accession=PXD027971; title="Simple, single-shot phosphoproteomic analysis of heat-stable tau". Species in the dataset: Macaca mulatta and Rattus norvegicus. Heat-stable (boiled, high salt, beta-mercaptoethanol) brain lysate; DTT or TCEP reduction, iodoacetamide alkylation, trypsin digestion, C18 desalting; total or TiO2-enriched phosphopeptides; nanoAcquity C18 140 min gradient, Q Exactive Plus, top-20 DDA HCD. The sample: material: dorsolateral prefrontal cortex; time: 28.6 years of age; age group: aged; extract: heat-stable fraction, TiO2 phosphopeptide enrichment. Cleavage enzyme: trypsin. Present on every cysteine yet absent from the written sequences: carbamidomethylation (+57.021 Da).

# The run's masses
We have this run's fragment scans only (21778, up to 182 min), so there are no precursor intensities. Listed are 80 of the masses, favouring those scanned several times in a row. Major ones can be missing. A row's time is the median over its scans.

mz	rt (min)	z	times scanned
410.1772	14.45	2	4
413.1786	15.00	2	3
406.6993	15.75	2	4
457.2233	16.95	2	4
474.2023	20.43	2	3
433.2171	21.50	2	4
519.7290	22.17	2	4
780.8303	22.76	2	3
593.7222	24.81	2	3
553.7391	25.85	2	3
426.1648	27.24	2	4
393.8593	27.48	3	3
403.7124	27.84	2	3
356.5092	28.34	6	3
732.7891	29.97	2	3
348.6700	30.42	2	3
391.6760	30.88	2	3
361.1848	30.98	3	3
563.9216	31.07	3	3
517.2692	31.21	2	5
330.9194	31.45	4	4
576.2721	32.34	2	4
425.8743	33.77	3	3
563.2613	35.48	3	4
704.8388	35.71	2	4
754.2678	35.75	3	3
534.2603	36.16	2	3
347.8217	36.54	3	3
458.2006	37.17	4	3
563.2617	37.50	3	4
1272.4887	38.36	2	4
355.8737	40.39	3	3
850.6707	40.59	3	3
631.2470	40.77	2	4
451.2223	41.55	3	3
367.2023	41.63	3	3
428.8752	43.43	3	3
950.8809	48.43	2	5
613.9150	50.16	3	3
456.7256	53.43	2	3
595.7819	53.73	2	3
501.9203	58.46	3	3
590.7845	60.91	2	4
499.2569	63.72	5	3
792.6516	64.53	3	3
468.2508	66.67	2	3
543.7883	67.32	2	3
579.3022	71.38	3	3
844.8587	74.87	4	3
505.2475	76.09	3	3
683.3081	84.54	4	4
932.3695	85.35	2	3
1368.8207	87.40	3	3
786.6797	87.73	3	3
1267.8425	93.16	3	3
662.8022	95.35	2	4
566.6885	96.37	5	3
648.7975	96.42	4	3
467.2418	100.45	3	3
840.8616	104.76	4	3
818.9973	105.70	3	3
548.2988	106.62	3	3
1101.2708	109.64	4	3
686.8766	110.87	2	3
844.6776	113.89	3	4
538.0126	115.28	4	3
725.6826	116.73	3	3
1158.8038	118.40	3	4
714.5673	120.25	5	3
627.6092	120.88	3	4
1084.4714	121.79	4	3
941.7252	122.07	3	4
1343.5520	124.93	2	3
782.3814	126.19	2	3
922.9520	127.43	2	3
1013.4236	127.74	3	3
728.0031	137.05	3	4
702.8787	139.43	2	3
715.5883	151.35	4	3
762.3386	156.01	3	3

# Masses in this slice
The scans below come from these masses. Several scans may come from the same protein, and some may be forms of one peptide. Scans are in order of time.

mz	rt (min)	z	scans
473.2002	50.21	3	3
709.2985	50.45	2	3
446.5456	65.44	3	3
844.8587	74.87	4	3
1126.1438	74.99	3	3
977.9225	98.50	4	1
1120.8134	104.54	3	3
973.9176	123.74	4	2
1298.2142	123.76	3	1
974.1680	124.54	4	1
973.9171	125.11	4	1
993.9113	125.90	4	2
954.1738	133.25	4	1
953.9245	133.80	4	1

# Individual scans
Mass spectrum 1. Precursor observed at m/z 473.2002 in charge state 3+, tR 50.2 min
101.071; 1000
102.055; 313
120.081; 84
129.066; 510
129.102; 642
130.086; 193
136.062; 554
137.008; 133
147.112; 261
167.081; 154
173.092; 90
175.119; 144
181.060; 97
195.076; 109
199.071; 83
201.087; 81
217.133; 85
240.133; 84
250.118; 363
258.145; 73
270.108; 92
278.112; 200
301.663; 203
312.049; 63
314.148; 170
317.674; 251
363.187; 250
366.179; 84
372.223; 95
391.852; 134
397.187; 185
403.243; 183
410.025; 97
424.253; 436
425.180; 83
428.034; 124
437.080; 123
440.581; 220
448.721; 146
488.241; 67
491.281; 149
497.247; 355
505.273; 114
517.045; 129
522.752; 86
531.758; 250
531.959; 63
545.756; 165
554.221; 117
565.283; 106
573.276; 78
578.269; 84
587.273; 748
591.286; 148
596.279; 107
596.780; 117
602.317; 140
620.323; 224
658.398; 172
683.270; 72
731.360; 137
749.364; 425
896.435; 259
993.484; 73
Best candidate: GAES(+79.97)PFEEKSEK, 99%
Peak identities: a2 101.071, y1-18 129.102, b2 129.066, y6 749.364, y8(2+) 497.247, imm. E 102.055, y1 147.112, y7 896.435, y3 363.187, y9-98(2+) 531.758, y5 620.323, y5-18(2+) 301.663, y1-17 130.086, y4 491.281, y7(2+) 448.721, y5-18 602.317, y6-18 731.360, y10-98(2+) isotope 596.780, y10-98(2+) 596.279, y3-18(2+) 173.092, y6-18(2+) 366.179, imm. F 120.081, internal AE 201.087, y2-18 258.145, y8 993.484, y8-18(2+) 488.241

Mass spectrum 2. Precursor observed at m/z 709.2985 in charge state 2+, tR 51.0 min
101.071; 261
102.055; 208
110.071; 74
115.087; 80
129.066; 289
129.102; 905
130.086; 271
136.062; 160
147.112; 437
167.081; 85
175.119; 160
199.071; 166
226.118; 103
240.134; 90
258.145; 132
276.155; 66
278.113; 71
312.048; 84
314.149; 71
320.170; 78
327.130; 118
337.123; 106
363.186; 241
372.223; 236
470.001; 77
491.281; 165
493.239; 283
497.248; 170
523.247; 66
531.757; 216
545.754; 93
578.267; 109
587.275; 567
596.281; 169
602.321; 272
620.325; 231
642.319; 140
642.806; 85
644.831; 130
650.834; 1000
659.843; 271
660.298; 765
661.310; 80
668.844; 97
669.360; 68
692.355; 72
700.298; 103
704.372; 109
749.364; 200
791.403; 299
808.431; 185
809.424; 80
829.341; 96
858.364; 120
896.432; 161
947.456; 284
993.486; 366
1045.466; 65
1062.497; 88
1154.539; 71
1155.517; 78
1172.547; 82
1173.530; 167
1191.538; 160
Same neutral mass as scan 1, in a different charge state. Recurring here: scan 1's y1, y3, y4, y5, y6, y7, y8 and y8(2+).
Best candidate: GAES(+79.97)PFEEKSEK, 99%
Peak identities: y1-18 129.102, y1 147.112, y8 993.486, b2 129.066, y1-17 130.086, a2 101.071, y3 363.186, y5 620.325, y9-98(2+) 531.757, imm. E 102.055, y6 749.364, y8(2+) 497.248, y10-98(2+) 596.281, y4 491.281, y7 896.432, y2-18 258.145, b4-98 327.130, p-18(2+) 700.298, b8-98 829.341, y2 276.155

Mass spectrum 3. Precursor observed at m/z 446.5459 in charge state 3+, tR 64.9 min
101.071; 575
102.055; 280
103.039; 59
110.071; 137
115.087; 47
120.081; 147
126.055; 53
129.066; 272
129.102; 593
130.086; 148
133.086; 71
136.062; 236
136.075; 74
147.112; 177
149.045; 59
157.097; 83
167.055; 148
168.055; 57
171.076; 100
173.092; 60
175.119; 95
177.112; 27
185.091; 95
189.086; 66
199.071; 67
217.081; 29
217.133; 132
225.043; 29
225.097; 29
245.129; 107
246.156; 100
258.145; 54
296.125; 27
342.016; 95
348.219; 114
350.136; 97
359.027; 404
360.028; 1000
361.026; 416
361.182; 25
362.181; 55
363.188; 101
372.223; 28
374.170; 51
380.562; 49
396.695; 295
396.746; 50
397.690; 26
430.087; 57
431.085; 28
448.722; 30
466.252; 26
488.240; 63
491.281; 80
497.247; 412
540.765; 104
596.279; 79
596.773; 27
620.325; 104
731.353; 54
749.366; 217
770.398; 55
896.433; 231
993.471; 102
Compared with scan 1, the neutral mass is about 79.96 Da lighter. Recurring here: scan 1's y1, y3, y4, y5, y6, y7, y7(2+) and y8(2+).
Best candidate: GAESPFEEKSEK, 99%
Peak identities: y1-18 129.102, a2 101.071, y8(2+) 497.247, imm. E 102.055, b2 129.066, y7 896.433, y6 749.366, y1 147.112, y1-17 130.086, imm. F 120.081, y9(2+) 540.765, y5 620.325, y3 363.188, y4 491.281, y10-18(2+) 596.279, y8-18(2+) 488.240, y3-18(2+) 173.092, y6-18 731.353, y2-18 258.145, internal PFE 374.170, y7(2+) 448.722, y10-17(2+) 596.773

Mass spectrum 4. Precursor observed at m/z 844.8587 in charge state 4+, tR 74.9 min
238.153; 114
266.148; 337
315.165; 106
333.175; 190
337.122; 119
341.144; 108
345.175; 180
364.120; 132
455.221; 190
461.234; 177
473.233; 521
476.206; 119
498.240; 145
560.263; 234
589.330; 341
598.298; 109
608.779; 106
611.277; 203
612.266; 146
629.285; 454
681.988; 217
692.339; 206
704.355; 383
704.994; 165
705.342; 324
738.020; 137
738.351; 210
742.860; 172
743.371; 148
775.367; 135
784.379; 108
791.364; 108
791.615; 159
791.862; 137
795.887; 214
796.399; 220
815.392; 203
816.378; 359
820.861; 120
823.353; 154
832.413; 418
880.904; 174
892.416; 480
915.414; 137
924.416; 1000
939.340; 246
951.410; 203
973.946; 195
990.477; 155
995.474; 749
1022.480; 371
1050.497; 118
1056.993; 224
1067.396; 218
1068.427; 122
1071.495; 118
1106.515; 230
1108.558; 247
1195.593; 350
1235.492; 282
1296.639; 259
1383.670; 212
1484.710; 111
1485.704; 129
Best candidate: SEKQSS(+79.97)PDQVS(+79.97)PVSEM(+15.99)TSTSLYQDKQEGK, 98%
Peak identities: y16(2+) 924.416, y8 995.474, b4 473.233, y16-64(2+) 892.416, b6-98 629.285, y7 832.413, y6 704.355, y18(2+) 1022.480, y14(2+) 816.378, y10 1195.593, y5 589.330, b11-98 1235.492, y11 1296.639, y9 1108.558, b8 939.340, b5 560.263, y20-98(2+) 1106.515, y19-98(2+) 1056.993, b9 1067.396, y18(3+) 681.988, y12 1383.670, y12(2+) 692.339, y7-17 815.392, y17(2+) 973.946, b4-18 455.221, y3 333.175, b3 345.175, y4 461.234, y15(2+) 880.904, y13(2+) 742.860, y18-64(2+) 990.477, y8(2+) 498.240, y16-18(2+) 915.414, y13 isotope 1485.704, y13 1484.710, y10(2+) 598.298, internal PDQ 341.144, y14-64(2+) 784.379, y3-18 315.165

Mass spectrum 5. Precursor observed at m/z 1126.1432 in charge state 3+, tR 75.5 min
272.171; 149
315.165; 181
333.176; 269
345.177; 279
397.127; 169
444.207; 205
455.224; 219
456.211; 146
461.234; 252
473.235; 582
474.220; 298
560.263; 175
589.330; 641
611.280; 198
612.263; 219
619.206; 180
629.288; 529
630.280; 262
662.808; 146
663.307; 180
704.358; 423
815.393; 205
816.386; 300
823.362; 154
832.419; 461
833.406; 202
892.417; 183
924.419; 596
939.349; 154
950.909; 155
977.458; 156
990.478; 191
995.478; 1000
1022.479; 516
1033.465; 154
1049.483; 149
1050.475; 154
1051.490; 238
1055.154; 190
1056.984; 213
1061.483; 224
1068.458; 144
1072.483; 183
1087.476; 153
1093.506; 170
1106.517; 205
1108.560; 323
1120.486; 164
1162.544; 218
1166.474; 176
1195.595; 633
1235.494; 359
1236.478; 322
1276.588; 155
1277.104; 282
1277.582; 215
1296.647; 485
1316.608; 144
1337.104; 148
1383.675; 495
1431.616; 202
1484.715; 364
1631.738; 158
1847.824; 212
Same neutral mass as scan 4, in a different charge state. The peaks in common include that scan's y9, y10, y11, y12, y13, y14(2+), y16(2+) and y18(2+).
Best candidate: SEKQSS(+79.97)PDQVS(+79.97)PVSEM(+15.99)TSTSLYQDKQEGK, 95%
Peak identities: y8 995.478, y5 589.330, y10 1195.595, y16(2+) 924.419, b4 473.235, b6-98 629.288, y18(2+) 1022.479, y12 1383.675, y11 1296.647, y7 832.419, y6 704.358, y13 1484.715, b11-98 1235.494, y9 1108.560, y14(2+) 816.386, b3 345.177, y3 333.176, y4 461.234, b4-18 455.224, y19-98(2+) 1056.984, y16 1847.824, y4-17 444.207, y7-17 815.393, y20-98(2+) 1106.517, b13-98 1431.616, y18-64(2+) 990.478, y16-64(2+) 892.417, y3-18 315.165, b10 1166.474, b5 560.263, y14 1631.738, y8-18 977.458, y23-98(2+) 1276.588, b8 939.349, b4-17 456.211

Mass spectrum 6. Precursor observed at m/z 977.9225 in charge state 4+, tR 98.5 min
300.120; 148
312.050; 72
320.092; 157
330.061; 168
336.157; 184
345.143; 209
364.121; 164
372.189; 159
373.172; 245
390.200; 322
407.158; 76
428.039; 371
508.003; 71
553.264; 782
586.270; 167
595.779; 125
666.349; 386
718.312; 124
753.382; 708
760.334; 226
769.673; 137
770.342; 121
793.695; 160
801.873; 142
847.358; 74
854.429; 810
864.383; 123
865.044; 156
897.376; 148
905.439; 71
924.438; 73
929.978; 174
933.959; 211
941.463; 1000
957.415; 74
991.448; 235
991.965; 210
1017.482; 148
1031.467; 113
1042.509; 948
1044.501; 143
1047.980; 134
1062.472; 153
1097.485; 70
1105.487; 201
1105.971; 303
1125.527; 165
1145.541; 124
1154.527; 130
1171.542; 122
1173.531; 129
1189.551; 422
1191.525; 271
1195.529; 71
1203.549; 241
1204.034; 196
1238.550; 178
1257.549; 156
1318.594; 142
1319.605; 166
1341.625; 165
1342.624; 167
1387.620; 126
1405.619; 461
Best candidate: GAESPFEEKSEKQSS(+79.97)PDQVS(+79.97)PVSEM(+15.99)TSTSLYQDK, 60% or GAESPFEEKSEKQS(+79.97)SPDQVS(+79.97)PVSEM(+15.99)TSTSLYQDK, 15% or GAESPFEEKSEKQS(+79.97)S(+79.97)PDQVSPVSEM(+15.99)TSTSLYQDK, 10%
Peak identities (first sequence): y8 941.463, y9 1042.509, y7 854.429, y4 553.264, y6 753.382, y12 1405.619, y10 1189.551, y5 666.349, y3 390.200, b11 1191.525, y3-17 373.172, b22-98(2+) 1203.549, b4 345.143, b20-98(2+) 1105.487, y12-64 isotope 1342.624, y10-18(2+) 586.270, b12 1319.605, y12-64 1341.625, internal SEM(+15.99) 364.121, y3-18 372.189, b10 1062.472, y11 1318.594, y12-18 1387.620, b7 718.312, y10-18 1171.542, internal YQD 407.158, b8 847.358, y8-17 924.438

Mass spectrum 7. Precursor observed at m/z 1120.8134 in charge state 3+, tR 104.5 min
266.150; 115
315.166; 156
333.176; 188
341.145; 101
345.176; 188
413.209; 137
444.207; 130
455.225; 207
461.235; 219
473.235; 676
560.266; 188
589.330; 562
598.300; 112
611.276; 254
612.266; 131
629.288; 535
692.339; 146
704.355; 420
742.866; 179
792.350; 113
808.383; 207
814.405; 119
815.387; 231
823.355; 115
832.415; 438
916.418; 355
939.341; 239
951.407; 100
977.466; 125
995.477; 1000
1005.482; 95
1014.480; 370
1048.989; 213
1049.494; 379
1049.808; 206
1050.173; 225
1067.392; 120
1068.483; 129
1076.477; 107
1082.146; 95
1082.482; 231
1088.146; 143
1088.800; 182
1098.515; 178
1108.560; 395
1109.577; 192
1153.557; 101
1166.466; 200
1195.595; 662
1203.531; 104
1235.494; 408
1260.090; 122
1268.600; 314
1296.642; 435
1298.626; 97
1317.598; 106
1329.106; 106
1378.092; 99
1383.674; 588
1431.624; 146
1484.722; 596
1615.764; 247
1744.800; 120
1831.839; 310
Against scan 4, this peptide measures about 15.99 Da lighter. Recurring here: scan 4's y9, y10, y10(2+), y11, y12, y12(2+), y13 and y13(2+). Moved by the same mass, divided by the ion's charge: scan 4's y14(2+) to 808.383, y16(2+) to 916.418, y18(2+) to 1014.480.
Best candidate: SEKQSS(+79.97)PDQVS(+79.97)PVSEMTSTSLYQDKQEGK, 98%
Peak identities: y8 995.477, b4 473.235, y10 1195.595, y13 1484.722, y12 1383.674, y5 589.330, b6-98 629.288, y7 832.415, y11 1296.642, y6 704.355, b11-98 1235.494, y9 1108.560, y19-98(2+) isotope 1049.494, y18(2+) 1014.480, y16(2+) 916.418, y23-98(2+) 1268.600, y16 1831.839, y14 1615.764, b8 939.341, y7-17 815.387, y4 461.235, y19-98(2+) 1048.989, y14(2+) 808.383, b4-18 455.225, b10 1166.466, y3 333.176, b3 345.176, b5 560.266, y13(2+) 742.866, y3-18 315.166, y12(2+) 692.339, b13-98 1431.624, p-98(3+) 1088.146, y4-17 444.207, y8-18 977.466, y15 1744.800, y7-18 814.405, y10(2+) 598.300, internal PDQ 341.145, y18-18(2+) 1005.482

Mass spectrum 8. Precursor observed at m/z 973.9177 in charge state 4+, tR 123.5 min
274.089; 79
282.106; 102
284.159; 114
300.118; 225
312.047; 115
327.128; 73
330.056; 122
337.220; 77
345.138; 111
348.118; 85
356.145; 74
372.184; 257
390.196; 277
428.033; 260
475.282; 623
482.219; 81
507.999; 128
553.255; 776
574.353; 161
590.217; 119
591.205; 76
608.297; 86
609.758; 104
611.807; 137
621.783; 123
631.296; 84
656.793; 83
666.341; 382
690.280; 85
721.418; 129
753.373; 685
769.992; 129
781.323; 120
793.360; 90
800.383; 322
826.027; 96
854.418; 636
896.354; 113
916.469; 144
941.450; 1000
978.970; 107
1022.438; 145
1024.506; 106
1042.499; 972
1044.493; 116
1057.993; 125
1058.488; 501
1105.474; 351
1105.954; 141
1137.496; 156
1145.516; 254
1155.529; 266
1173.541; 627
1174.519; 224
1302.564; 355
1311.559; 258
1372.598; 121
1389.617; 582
Best candidate: GAESPFEEKSEKQSS(+79.97)PDQVS(+79.97)PVSEMTSTSLYQDK, 50% or GAESPFEEKSEKQS(+79.97)SPDQVS(+79.97)PVSEMTSTSLYQDK, 15% or GAESPFEEKSEKQS(+79.97)S(+79.97)PDQVSPVSEMTSTSLYQDK, 15%
Peak identities (first sequence): y8 941.450, y9 1042.499, y4 553.255, y6 753.373, y7 854.418, y10 1173.541, y12 1389.617, y5 666.341, y3 390.196, y10-18 1155.529, b24-98(2+) 1311.559, y3-18 372.184, internal PVS 284.159, b4 345.138, internal SEM 348.118, b4-18 327.128

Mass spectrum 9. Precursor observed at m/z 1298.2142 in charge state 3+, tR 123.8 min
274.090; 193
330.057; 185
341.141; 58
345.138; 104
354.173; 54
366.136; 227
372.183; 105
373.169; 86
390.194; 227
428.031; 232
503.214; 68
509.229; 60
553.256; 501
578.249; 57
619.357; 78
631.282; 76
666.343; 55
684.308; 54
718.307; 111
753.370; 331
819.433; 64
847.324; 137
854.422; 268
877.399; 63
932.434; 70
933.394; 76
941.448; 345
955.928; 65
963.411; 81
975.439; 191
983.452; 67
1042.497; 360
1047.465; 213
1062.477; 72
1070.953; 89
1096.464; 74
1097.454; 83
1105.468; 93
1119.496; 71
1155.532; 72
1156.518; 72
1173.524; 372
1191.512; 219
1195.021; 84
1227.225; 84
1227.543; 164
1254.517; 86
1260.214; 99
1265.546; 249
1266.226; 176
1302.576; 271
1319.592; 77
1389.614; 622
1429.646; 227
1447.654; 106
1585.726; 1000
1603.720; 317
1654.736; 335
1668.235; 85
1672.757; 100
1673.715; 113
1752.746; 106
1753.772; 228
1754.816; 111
Best candidate: GAESPFEEKSEKQSS(+79.97)PDQVS(+79.97)PVSEMTSTSLYQDK, 90% or GAESPFEEKSEKQS(+79.97)SPDQVS(+79.97)PVSEMTSTSLYQDK, 10%
Peak identities (first sequence): y14 1585.726, y12 1389.614, y4 553.256, y10 1173.524, y9 1042.497, y8 941.448, y15-98 1654.736, y6 753.370, b15-98 1603.720, y11 1302.576, y7 854.422, p-98(3+) 1265.546, y3 390.194, b13-18 1429.646, b11 1191.512, y19-98(2+) 1047.465, b9 975.439, b8 847.324, b7 718.307, y15 1752.746, b13 1447.654, y3-18 372.183, b4 345.138, b20-98(2+) 1105.468, b19(2+) 1070.953, y3-17 373.169, b12 1319.592, y19(2+) 1096.464, y10-17 1156.518, b10 1062.477, y10-18 1155.532, internal PFEE 503.214, y16-98(2+) 877.399, internal PDQ 341.141, y5 666.343

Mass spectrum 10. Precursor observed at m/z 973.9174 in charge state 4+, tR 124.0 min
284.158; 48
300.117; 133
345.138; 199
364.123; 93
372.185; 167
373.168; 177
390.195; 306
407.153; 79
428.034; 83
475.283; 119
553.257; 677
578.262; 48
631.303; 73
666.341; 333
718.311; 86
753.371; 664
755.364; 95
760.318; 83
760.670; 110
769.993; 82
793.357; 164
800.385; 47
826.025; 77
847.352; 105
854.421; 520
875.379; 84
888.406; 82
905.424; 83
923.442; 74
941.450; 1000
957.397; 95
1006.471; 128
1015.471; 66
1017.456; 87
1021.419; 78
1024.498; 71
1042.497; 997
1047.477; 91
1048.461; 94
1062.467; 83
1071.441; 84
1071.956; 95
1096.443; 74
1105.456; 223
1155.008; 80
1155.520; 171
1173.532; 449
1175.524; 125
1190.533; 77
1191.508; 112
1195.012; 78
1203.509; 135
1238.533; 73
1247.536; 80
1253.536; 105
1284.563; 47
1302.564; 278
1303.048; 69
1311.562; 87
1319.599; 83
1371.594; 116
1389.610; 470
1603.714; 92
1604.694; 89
Same neutral mass as scan 9, in a different charge state and at about the same time. The peaks in common include that scan's y4, y5, y6, y7, y8, y9, y10 and y12.
Best candidate: GAESPFEEKSEKQSS(+79.97)PDQVS(+79.97)PVSEMTSTSLYQDK, 75% or GAESPFEEKSEKQS(+79.97)SPDQVS(+79.97)PVSEMTSTSLYQDK, 20%
Peak identities (first sequence): y8 941.450, y9 1042.497, y4 553.257, y6 753.371, y7 854.421, y12 1389.610, y10 1173.532, y5 666.341, y3 390.195, b20-98(2+) 1105.456, b4 345.138, y3-17 373.168, y10-18 1155.520, y3-18 372.185, b22-98(2+) 1203.509, y12-18 1371.594, b11 1191.508, internal VS(+79.97)P 364.123, b15-98 1603.714, y19-98(2+) 1047.477, b24-98(2+) 1311.562, b10 1062.467, b12 1319.599, internal YQD 407.153, b18(2+) 1021.419, y8-18 923.442, internal PFEEK 631.303, y22-98(2+) 1238.533, y10-18(2+) 578.262, internal PVS 284.158, y11-18 1284.563

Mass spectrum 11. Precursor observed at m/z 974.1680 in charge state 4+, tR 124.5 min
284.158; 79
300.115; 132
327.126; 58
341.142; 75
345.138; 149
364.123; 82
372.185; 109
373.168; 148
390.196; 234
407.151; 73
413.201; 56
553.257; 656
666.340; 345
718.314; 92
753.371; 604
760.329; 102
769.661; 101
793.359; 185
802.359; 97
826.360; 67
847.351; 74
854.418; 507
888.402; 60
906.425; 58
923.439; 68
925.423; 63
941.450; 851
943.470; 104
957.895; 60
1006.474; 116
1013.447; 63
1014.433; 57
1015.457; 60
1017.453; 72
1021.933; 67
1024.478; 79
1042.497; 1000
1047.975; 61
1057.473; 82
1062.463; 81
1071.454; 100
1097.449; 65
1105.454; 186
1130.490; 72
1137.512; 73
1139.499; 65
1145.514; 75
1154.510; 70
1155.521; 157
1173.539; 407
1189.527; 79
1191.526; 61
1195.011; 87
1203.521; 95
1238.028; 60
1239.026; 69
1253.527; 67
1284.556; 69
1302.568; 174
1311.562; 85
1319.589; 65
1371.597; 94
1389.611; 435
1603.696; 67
Best candidate: GAESPFEEKSEKQSS(+79.97)PDQVS(+79.97)PVSEMTSTSLYQDK via the M+1 peak, 70% or GAESPFEEKSEKQS(+79.97)SPDQVS(+79.97)PVSEMTSTSLYQDK via the M+1 peak, 20% or GAESPFEEKSEKQS(+79.97)S(+79.97)PDQVSPVSEMTSTSLYQDK via the M+1 peak, 5%
Peak identities (first sequence): y9 1042.497, y8 941.450, y4 553.257, y6 753.371, y7 854.418, y12 1389.611, y10 1173.539, y5 666.340, y3 390.196, b20-98(2+) 1105.454, y14(2+) 793.359, y11 1302.568, y10-18 1155.521, b4 345.138, y3-17 373.168, y3-18 372.185, b15-98(2+) 802.359, b22-98(2+) 1203.521, y12-18 1371.597, b24-98(2+) 1311.562, internal VS(+79.97)P 364.123, b10 1062.463, y9-18 1024.478, internal PVS 284.158, internal PDQ 341.142, b8 847.351, internal YQD 407.151, y11-18 1284.556, y8-18 923.439, b15-98 1603.696, b12 1319.589, b4-18 327.126, internal PVSE 413.201

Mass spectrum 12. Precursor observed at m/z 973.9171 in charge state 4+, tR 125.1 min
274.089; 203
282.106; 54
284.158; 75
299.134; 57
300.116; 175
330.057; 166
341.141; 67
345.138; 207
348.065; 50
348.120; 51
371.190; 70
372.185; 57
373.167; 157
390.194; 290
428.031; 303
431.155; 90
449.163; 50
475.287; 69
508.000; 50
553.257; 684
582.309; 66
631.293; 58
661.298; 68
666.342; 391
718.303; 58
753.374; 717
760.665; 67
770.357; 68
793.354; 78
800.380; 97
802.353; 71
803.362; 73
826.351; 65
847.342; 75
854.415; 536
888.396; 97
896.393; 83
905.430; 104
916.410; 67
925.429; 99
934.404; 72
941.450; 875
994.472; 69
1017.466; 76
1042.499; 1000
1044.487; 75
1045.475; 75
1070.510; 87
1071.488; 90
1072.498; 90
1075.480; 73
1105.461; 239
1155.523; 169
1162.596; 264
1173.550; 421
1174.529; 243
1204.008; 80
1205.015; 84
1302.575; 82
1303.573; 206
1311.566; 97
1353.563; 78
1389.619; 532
Same neutral mass as scan 9, in a different charge state. Shared peaks include scan 9's y5, y6, y7, y8, y9, y10, y11 and y12.
Best candidate: GAESPFEEKSEKQSS(+79.97)PDQVS(+79.97)PVSEMTSTSLYQDK, 50% or GAESPFEEKSEKQS(+79.97)SPDQVS(+79.97)PVSEMTSTSLYQDK, 10% or GAESPFEEKSEKQS(+79.97)S(+79.97)PDQVSPVSEMTSTSLYQDK, 10% or GAESPFEEKS(+79.97)EKQSSPDQVS(+79.97)PVSEMTSTSLYQDK, 10%
Peak identities (first sequence): y9 1042.499, y8 941.450, y6 753.374, y4 553.257, y7 854.415, y12 1389.619, y10 1173.550, y5 666.342, y3 390.194, b20-98(2+) 1105.461, b4 345.138, y10-18 1155.523, y3-17 373.167, b24-98(2+) 1311.566, y11 1302.575, b8 847.342, internal PVS 284.158, b15-98(2+) 802.353, internal PDQ 341.141, b7 718.303, y3-18 372.185, internal SEM 348.120

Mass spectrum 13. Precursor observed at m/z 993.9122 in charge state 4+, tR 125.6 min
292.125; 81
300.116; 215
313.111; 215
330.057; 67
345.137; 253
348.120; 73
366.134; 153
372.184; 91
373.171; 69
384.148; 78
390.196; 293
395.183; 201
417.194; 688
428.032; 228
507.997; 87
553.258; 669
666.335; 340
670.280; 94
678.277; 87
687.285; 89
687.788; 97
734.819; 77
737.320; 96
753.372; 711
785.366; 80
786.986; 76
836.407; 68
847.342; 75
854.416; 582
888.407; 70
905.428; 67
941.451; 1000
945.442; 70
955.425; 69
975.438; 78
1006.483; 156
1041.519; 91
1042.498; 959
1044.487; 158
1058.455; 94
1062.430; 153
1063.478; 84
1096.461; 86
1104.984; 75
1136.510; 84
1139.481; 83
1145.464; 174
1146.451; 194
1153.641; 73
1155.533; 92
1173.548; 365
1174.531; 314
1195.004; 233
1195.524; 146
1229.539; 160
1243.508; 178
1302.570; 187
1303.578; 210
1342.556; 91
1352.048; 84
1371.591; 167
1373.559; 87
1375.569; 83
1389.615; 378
Relative to scan 9, this peptide measures about 80.00 Da heavier. The peaks in common include scan 9's y6, y7, y8, y9, y10, y11, y12 and y19(2+).
Best candidate: GAESPFEEKSEKQS(+79.97)S(+79.97)PDQVS(+79.97)PVSEMTSTSLYQDK, 50% or GAESPFEEKS(+79.97)EKQSS(+79.97)PDQVS(+79.97)PVSEMTSTSLYQDK, 25% or GAESPFEEKS(+79.97)EKQS(+79.97)SPDQVS(+79.97)PVSEMTSTSLYQDK, 5% or GAESPFEEKS(+79.97)EKQS(+79.97)S(+79.97)PDQVSPVSEMTSTSLYQDK, 5%
Peak identities (first sequence): y8 941.451, y9 1042.498, y6 753.372, y4 553.258, y7 854.416, y12 1389.615, y10 1173.548, y5 666.335, y3 390.196, b4 345.137, y11 isotope 1303.578, y11 1302.570, b22-98(2+) 1243.508, b20-98(2+) 1145.464, y12-18 1371.591, y10-18 1155.533, y3-18 372.184, y23-98(2+) 1342.556, y19(2+) 1096.461, internal YQ 292.125, b9 975.438, b8 847.342, internal SEM 348.120, y3-17 373.171, y7-18 836.407

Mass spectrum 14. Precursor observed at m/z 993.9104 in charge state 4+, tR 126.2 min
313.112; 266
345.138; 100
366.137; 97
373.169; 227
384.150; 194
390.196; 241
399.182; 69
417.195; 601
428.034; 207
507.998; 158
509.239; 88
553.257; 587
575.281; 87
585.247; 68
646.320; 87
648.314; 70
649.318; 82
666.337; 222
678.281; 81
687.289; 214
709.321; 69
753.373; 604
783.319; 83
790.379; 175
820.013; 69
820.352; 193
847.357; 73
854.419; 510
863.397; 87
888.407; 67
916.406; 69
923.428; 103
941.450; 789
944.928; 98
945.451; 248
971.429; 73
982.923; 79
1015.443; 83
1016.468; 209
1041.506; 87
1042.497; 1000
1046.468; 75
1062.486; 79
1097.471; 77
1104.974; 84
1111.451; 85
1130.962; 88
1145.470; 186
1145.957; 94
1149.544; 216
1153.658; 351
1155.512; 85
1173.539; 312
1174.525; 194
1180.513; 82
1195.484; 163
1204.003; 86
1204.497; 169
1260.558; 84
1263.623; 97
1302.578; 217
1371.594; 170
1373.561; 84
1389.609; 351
Best candidate: GAESPFEEKS(+79.97)EKQSS(+79.97)PDQVS(+79.97)PVSEMTSTSLYQDK, 25% or GAESPFEEKSEKQS(+79.97)S(+79.97)PDQVS(+79.97)PVSEMTSTSLYQDK, 25% or GAES(+79.97)PFEEKSEKQSS(+79.97)PDQVS(+79.97)PVSEMTSTSLYQDK, 15% or GAESPFEEKS(+79.97)EKQS(+79.97)SPDQVS(+79.97)PVSEMTSTSLYQDK, 5%
Peak identities (first sequence): y9 1042.497, y8 941.450, y6 753.373, y4 553.257, y7 854.419, y12 1389.609, y10 1173.539, y3 390.196, y3-17 373.169, y5 666.337, y11 1302.578, y12-18 1371.594, b4 345.138, y5-17 649.318

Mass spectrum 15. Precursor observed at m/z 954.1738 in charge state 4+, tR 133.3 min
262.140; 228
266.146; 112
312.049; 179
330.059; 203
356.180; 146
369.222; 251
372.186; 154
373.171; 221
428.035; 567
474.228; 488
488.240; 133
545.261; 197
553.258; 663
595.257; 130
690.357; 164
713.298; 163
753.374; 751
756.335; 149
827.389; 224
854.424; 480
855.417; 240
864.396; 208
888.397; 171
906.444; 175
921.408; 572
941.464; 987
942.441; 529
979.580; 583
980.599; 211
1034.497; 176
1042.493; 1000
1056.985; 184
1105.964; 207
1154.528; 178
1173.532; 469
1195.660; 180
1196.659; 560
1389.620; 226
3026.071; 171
Best candidate: GAESPFEEKSEKQSSPDQVS(+79.97)PVSEMTSTSLYQDK via the M+1 peak, 15% or GAESPFEEKSEKQSS(+79.97)PDQVSPVSEMTSTSLYQDK via the M+1 peak, 15% or GAES(+79.97)PFEEKSEKQSSPDQVSPVSEMTSTSLYQDK via the M+1 peak, 10%
Peak identities (first sequence): y9 1042.493, y8 941.464, y6 753.374, y4 553.258, y7 854.424, y10 1173.532, y2 262.140, y12 1389.620, y3-17 373.171, b20-17(2+) 1105.964, y3-18 372.186

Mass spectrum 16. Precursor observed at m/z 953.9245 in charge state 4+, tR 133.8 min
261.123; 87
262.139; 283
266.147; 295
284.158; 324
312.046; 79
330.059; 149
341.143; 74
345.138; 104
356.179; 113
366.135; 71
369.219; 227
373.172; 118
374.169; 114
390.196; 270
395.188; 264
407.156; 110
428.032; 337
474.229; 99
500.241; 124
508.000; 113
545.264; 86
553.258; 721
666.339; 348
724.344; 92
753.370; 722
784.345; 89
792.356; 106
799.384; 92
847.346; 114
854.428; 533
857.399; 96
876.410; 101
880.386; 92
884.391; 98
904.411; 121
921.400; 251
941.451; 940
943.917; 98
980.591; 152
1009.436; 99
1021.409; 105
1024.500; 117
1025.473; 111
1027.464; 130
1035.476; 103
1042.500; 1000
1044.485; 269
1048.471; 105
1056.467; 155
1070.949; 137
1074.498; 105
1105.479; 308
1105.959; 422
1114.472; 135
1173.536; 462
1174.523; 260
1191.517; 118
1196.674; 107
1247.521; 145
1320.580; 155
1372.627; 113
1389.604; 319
Relative to scan 9, this peptide measures about 79.95 Da lighter. The peaks in common include that scan's y4, y5, y6, y7, y8, y9, y10 and y12. Moved by the same mass, divided by the ion's charge: that scan's y19(2+) to 1056.467.
Best candidate: GAESPFEEKSEKQSS(+79.97)PDQVSPVSEMTSTSLYQDK, 75% or GAESPFEEKSEKQS(+79.97)SPDQVSPVSEMTSTSLYQDK, 20%
Peak identities (first sequence): y9 1042.500, y8 941.451, y6 753.370, y4 553.258, y7 854.428, y10 1173.536, b20-17(2+) 1105.959, y5 666.339, internal VSP 284.158, y12 1389.604, b20-18(2+) 1105.479, internal VSP-18 266.147, y2 262.139, y3 390.196, y21-18(2+) 1174.523, b24(2+) 1320.580, y19(2+) 1056.467, y22(2+) 1247.521, b19(2+) 1070.949, b20(2+) 1114.472, y3-17 373.172, b11 1191.517, y9-18 1024.500, internal PFE 374.169, b8 847.346, y9-17 1025.473, internal YQD 407.156, b18(2+) 1021.409, b4 345.138, b13(2+) 724.344, internal PDQ 341.143

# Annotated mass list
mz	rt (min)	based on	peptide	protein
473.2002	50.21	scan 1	GAES(+79.97)PFEEKSEK	Microtubule-associated protein 1B (G7MU92)
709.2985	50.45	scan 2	GAES(+79.97)PFEEKSEK	Microtubule-associated protein 1B (G7MU92)
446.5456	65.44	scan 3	GAESPFEEKSEK	Microtubule-associated protein 1B (G7MU92)
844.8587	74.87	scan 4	SEKQSS(+79.97)PDQVS(+79.97)PVSEM(+15.99)TSTSLYQDKQEGK	Microtubule-associated protein 1B (G7MU92)
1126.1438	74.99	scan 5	SEKQSS(+79.97)PDQVS(+79.97)PVSEM(+15.99)TSTSLYQDKQEGK	Microtubule-associated protein 1B (G7MU92)
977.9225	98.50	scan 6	GAESPFEEKSEKQSS(+79.97)PDQVS(+79.97)PVSEM(+15.99)TSTSLYQDK (site uncertain)	Microtubule-associated protein 1B (G7MU92)
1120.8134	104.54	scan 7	SEKQSS(+79.97)PDQVS(+79.97)PVSEMTSTSLYQDKQEGK	Microtubule-associated protein 1B (G7MU92)
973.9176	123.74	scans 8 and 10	GAESPFEEKSEKQSS(+79.97)PDQVS(+79.97)PVSEMTSTSLYQDK (site uncertain)	Microtubule-associated protein 1B (G7MU92)
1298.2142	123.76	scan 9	GAESPFEEKSEKQSS(+79.97)PDQVS(+79.97)PVSEMTSTSLYQDK (site uncertain)	Microtubule-associated protein 1B (G7MU92)
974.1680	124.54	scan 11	GAESPFEEKSEKQSS(+79.97)PDQVS(+79.97)PVSEMTSTSLYQDK via the M+1 peak (site uncertain)	Microtubule-associated protein 1B (G7MU92)
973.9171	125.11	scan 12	GAESPFEEKSEKQSS(+79.97)PDQVS(+79.97)PVSEMTSTSLYQDK (uncertain)	Microtubule-associated protein 1B (G7MU92), if the peptide is right
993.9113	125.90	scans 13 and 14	GAESPFEEKSEKQS(+79.97)S(+79.97)PDQVS(+79.97)PVSEMTSTSLYQDK (site uncertain)	Microtubule-associated protein 1B (G7MU92)
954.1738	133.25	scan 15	GAESPFEEKSEKQSSPDQVS(+79.97)PVSEMTSTSLYQDK via the M+1 peak (only a guess)	Microtubule-associated protein 1B (G7MU92), if the peptide is right
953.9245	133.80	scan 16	GAESPFEEKSEKQSS(+79.97)PDQVSPVSEMTSTSLYQDK (site uncertain)	Microtubule-associated protein 1B (G7MU92)

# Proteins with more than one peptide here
- Scans 1, 2, 3, 4, 5, 6, 7, 9, 10, 11, 13 and 16: 3 peptides of Microtubule-associated protein 1B (EGK_16567, G7MU92). These scans cover residues 1424-1461 of its 2468 residues. Scans 8, 12, 14 and 15 may belong here too.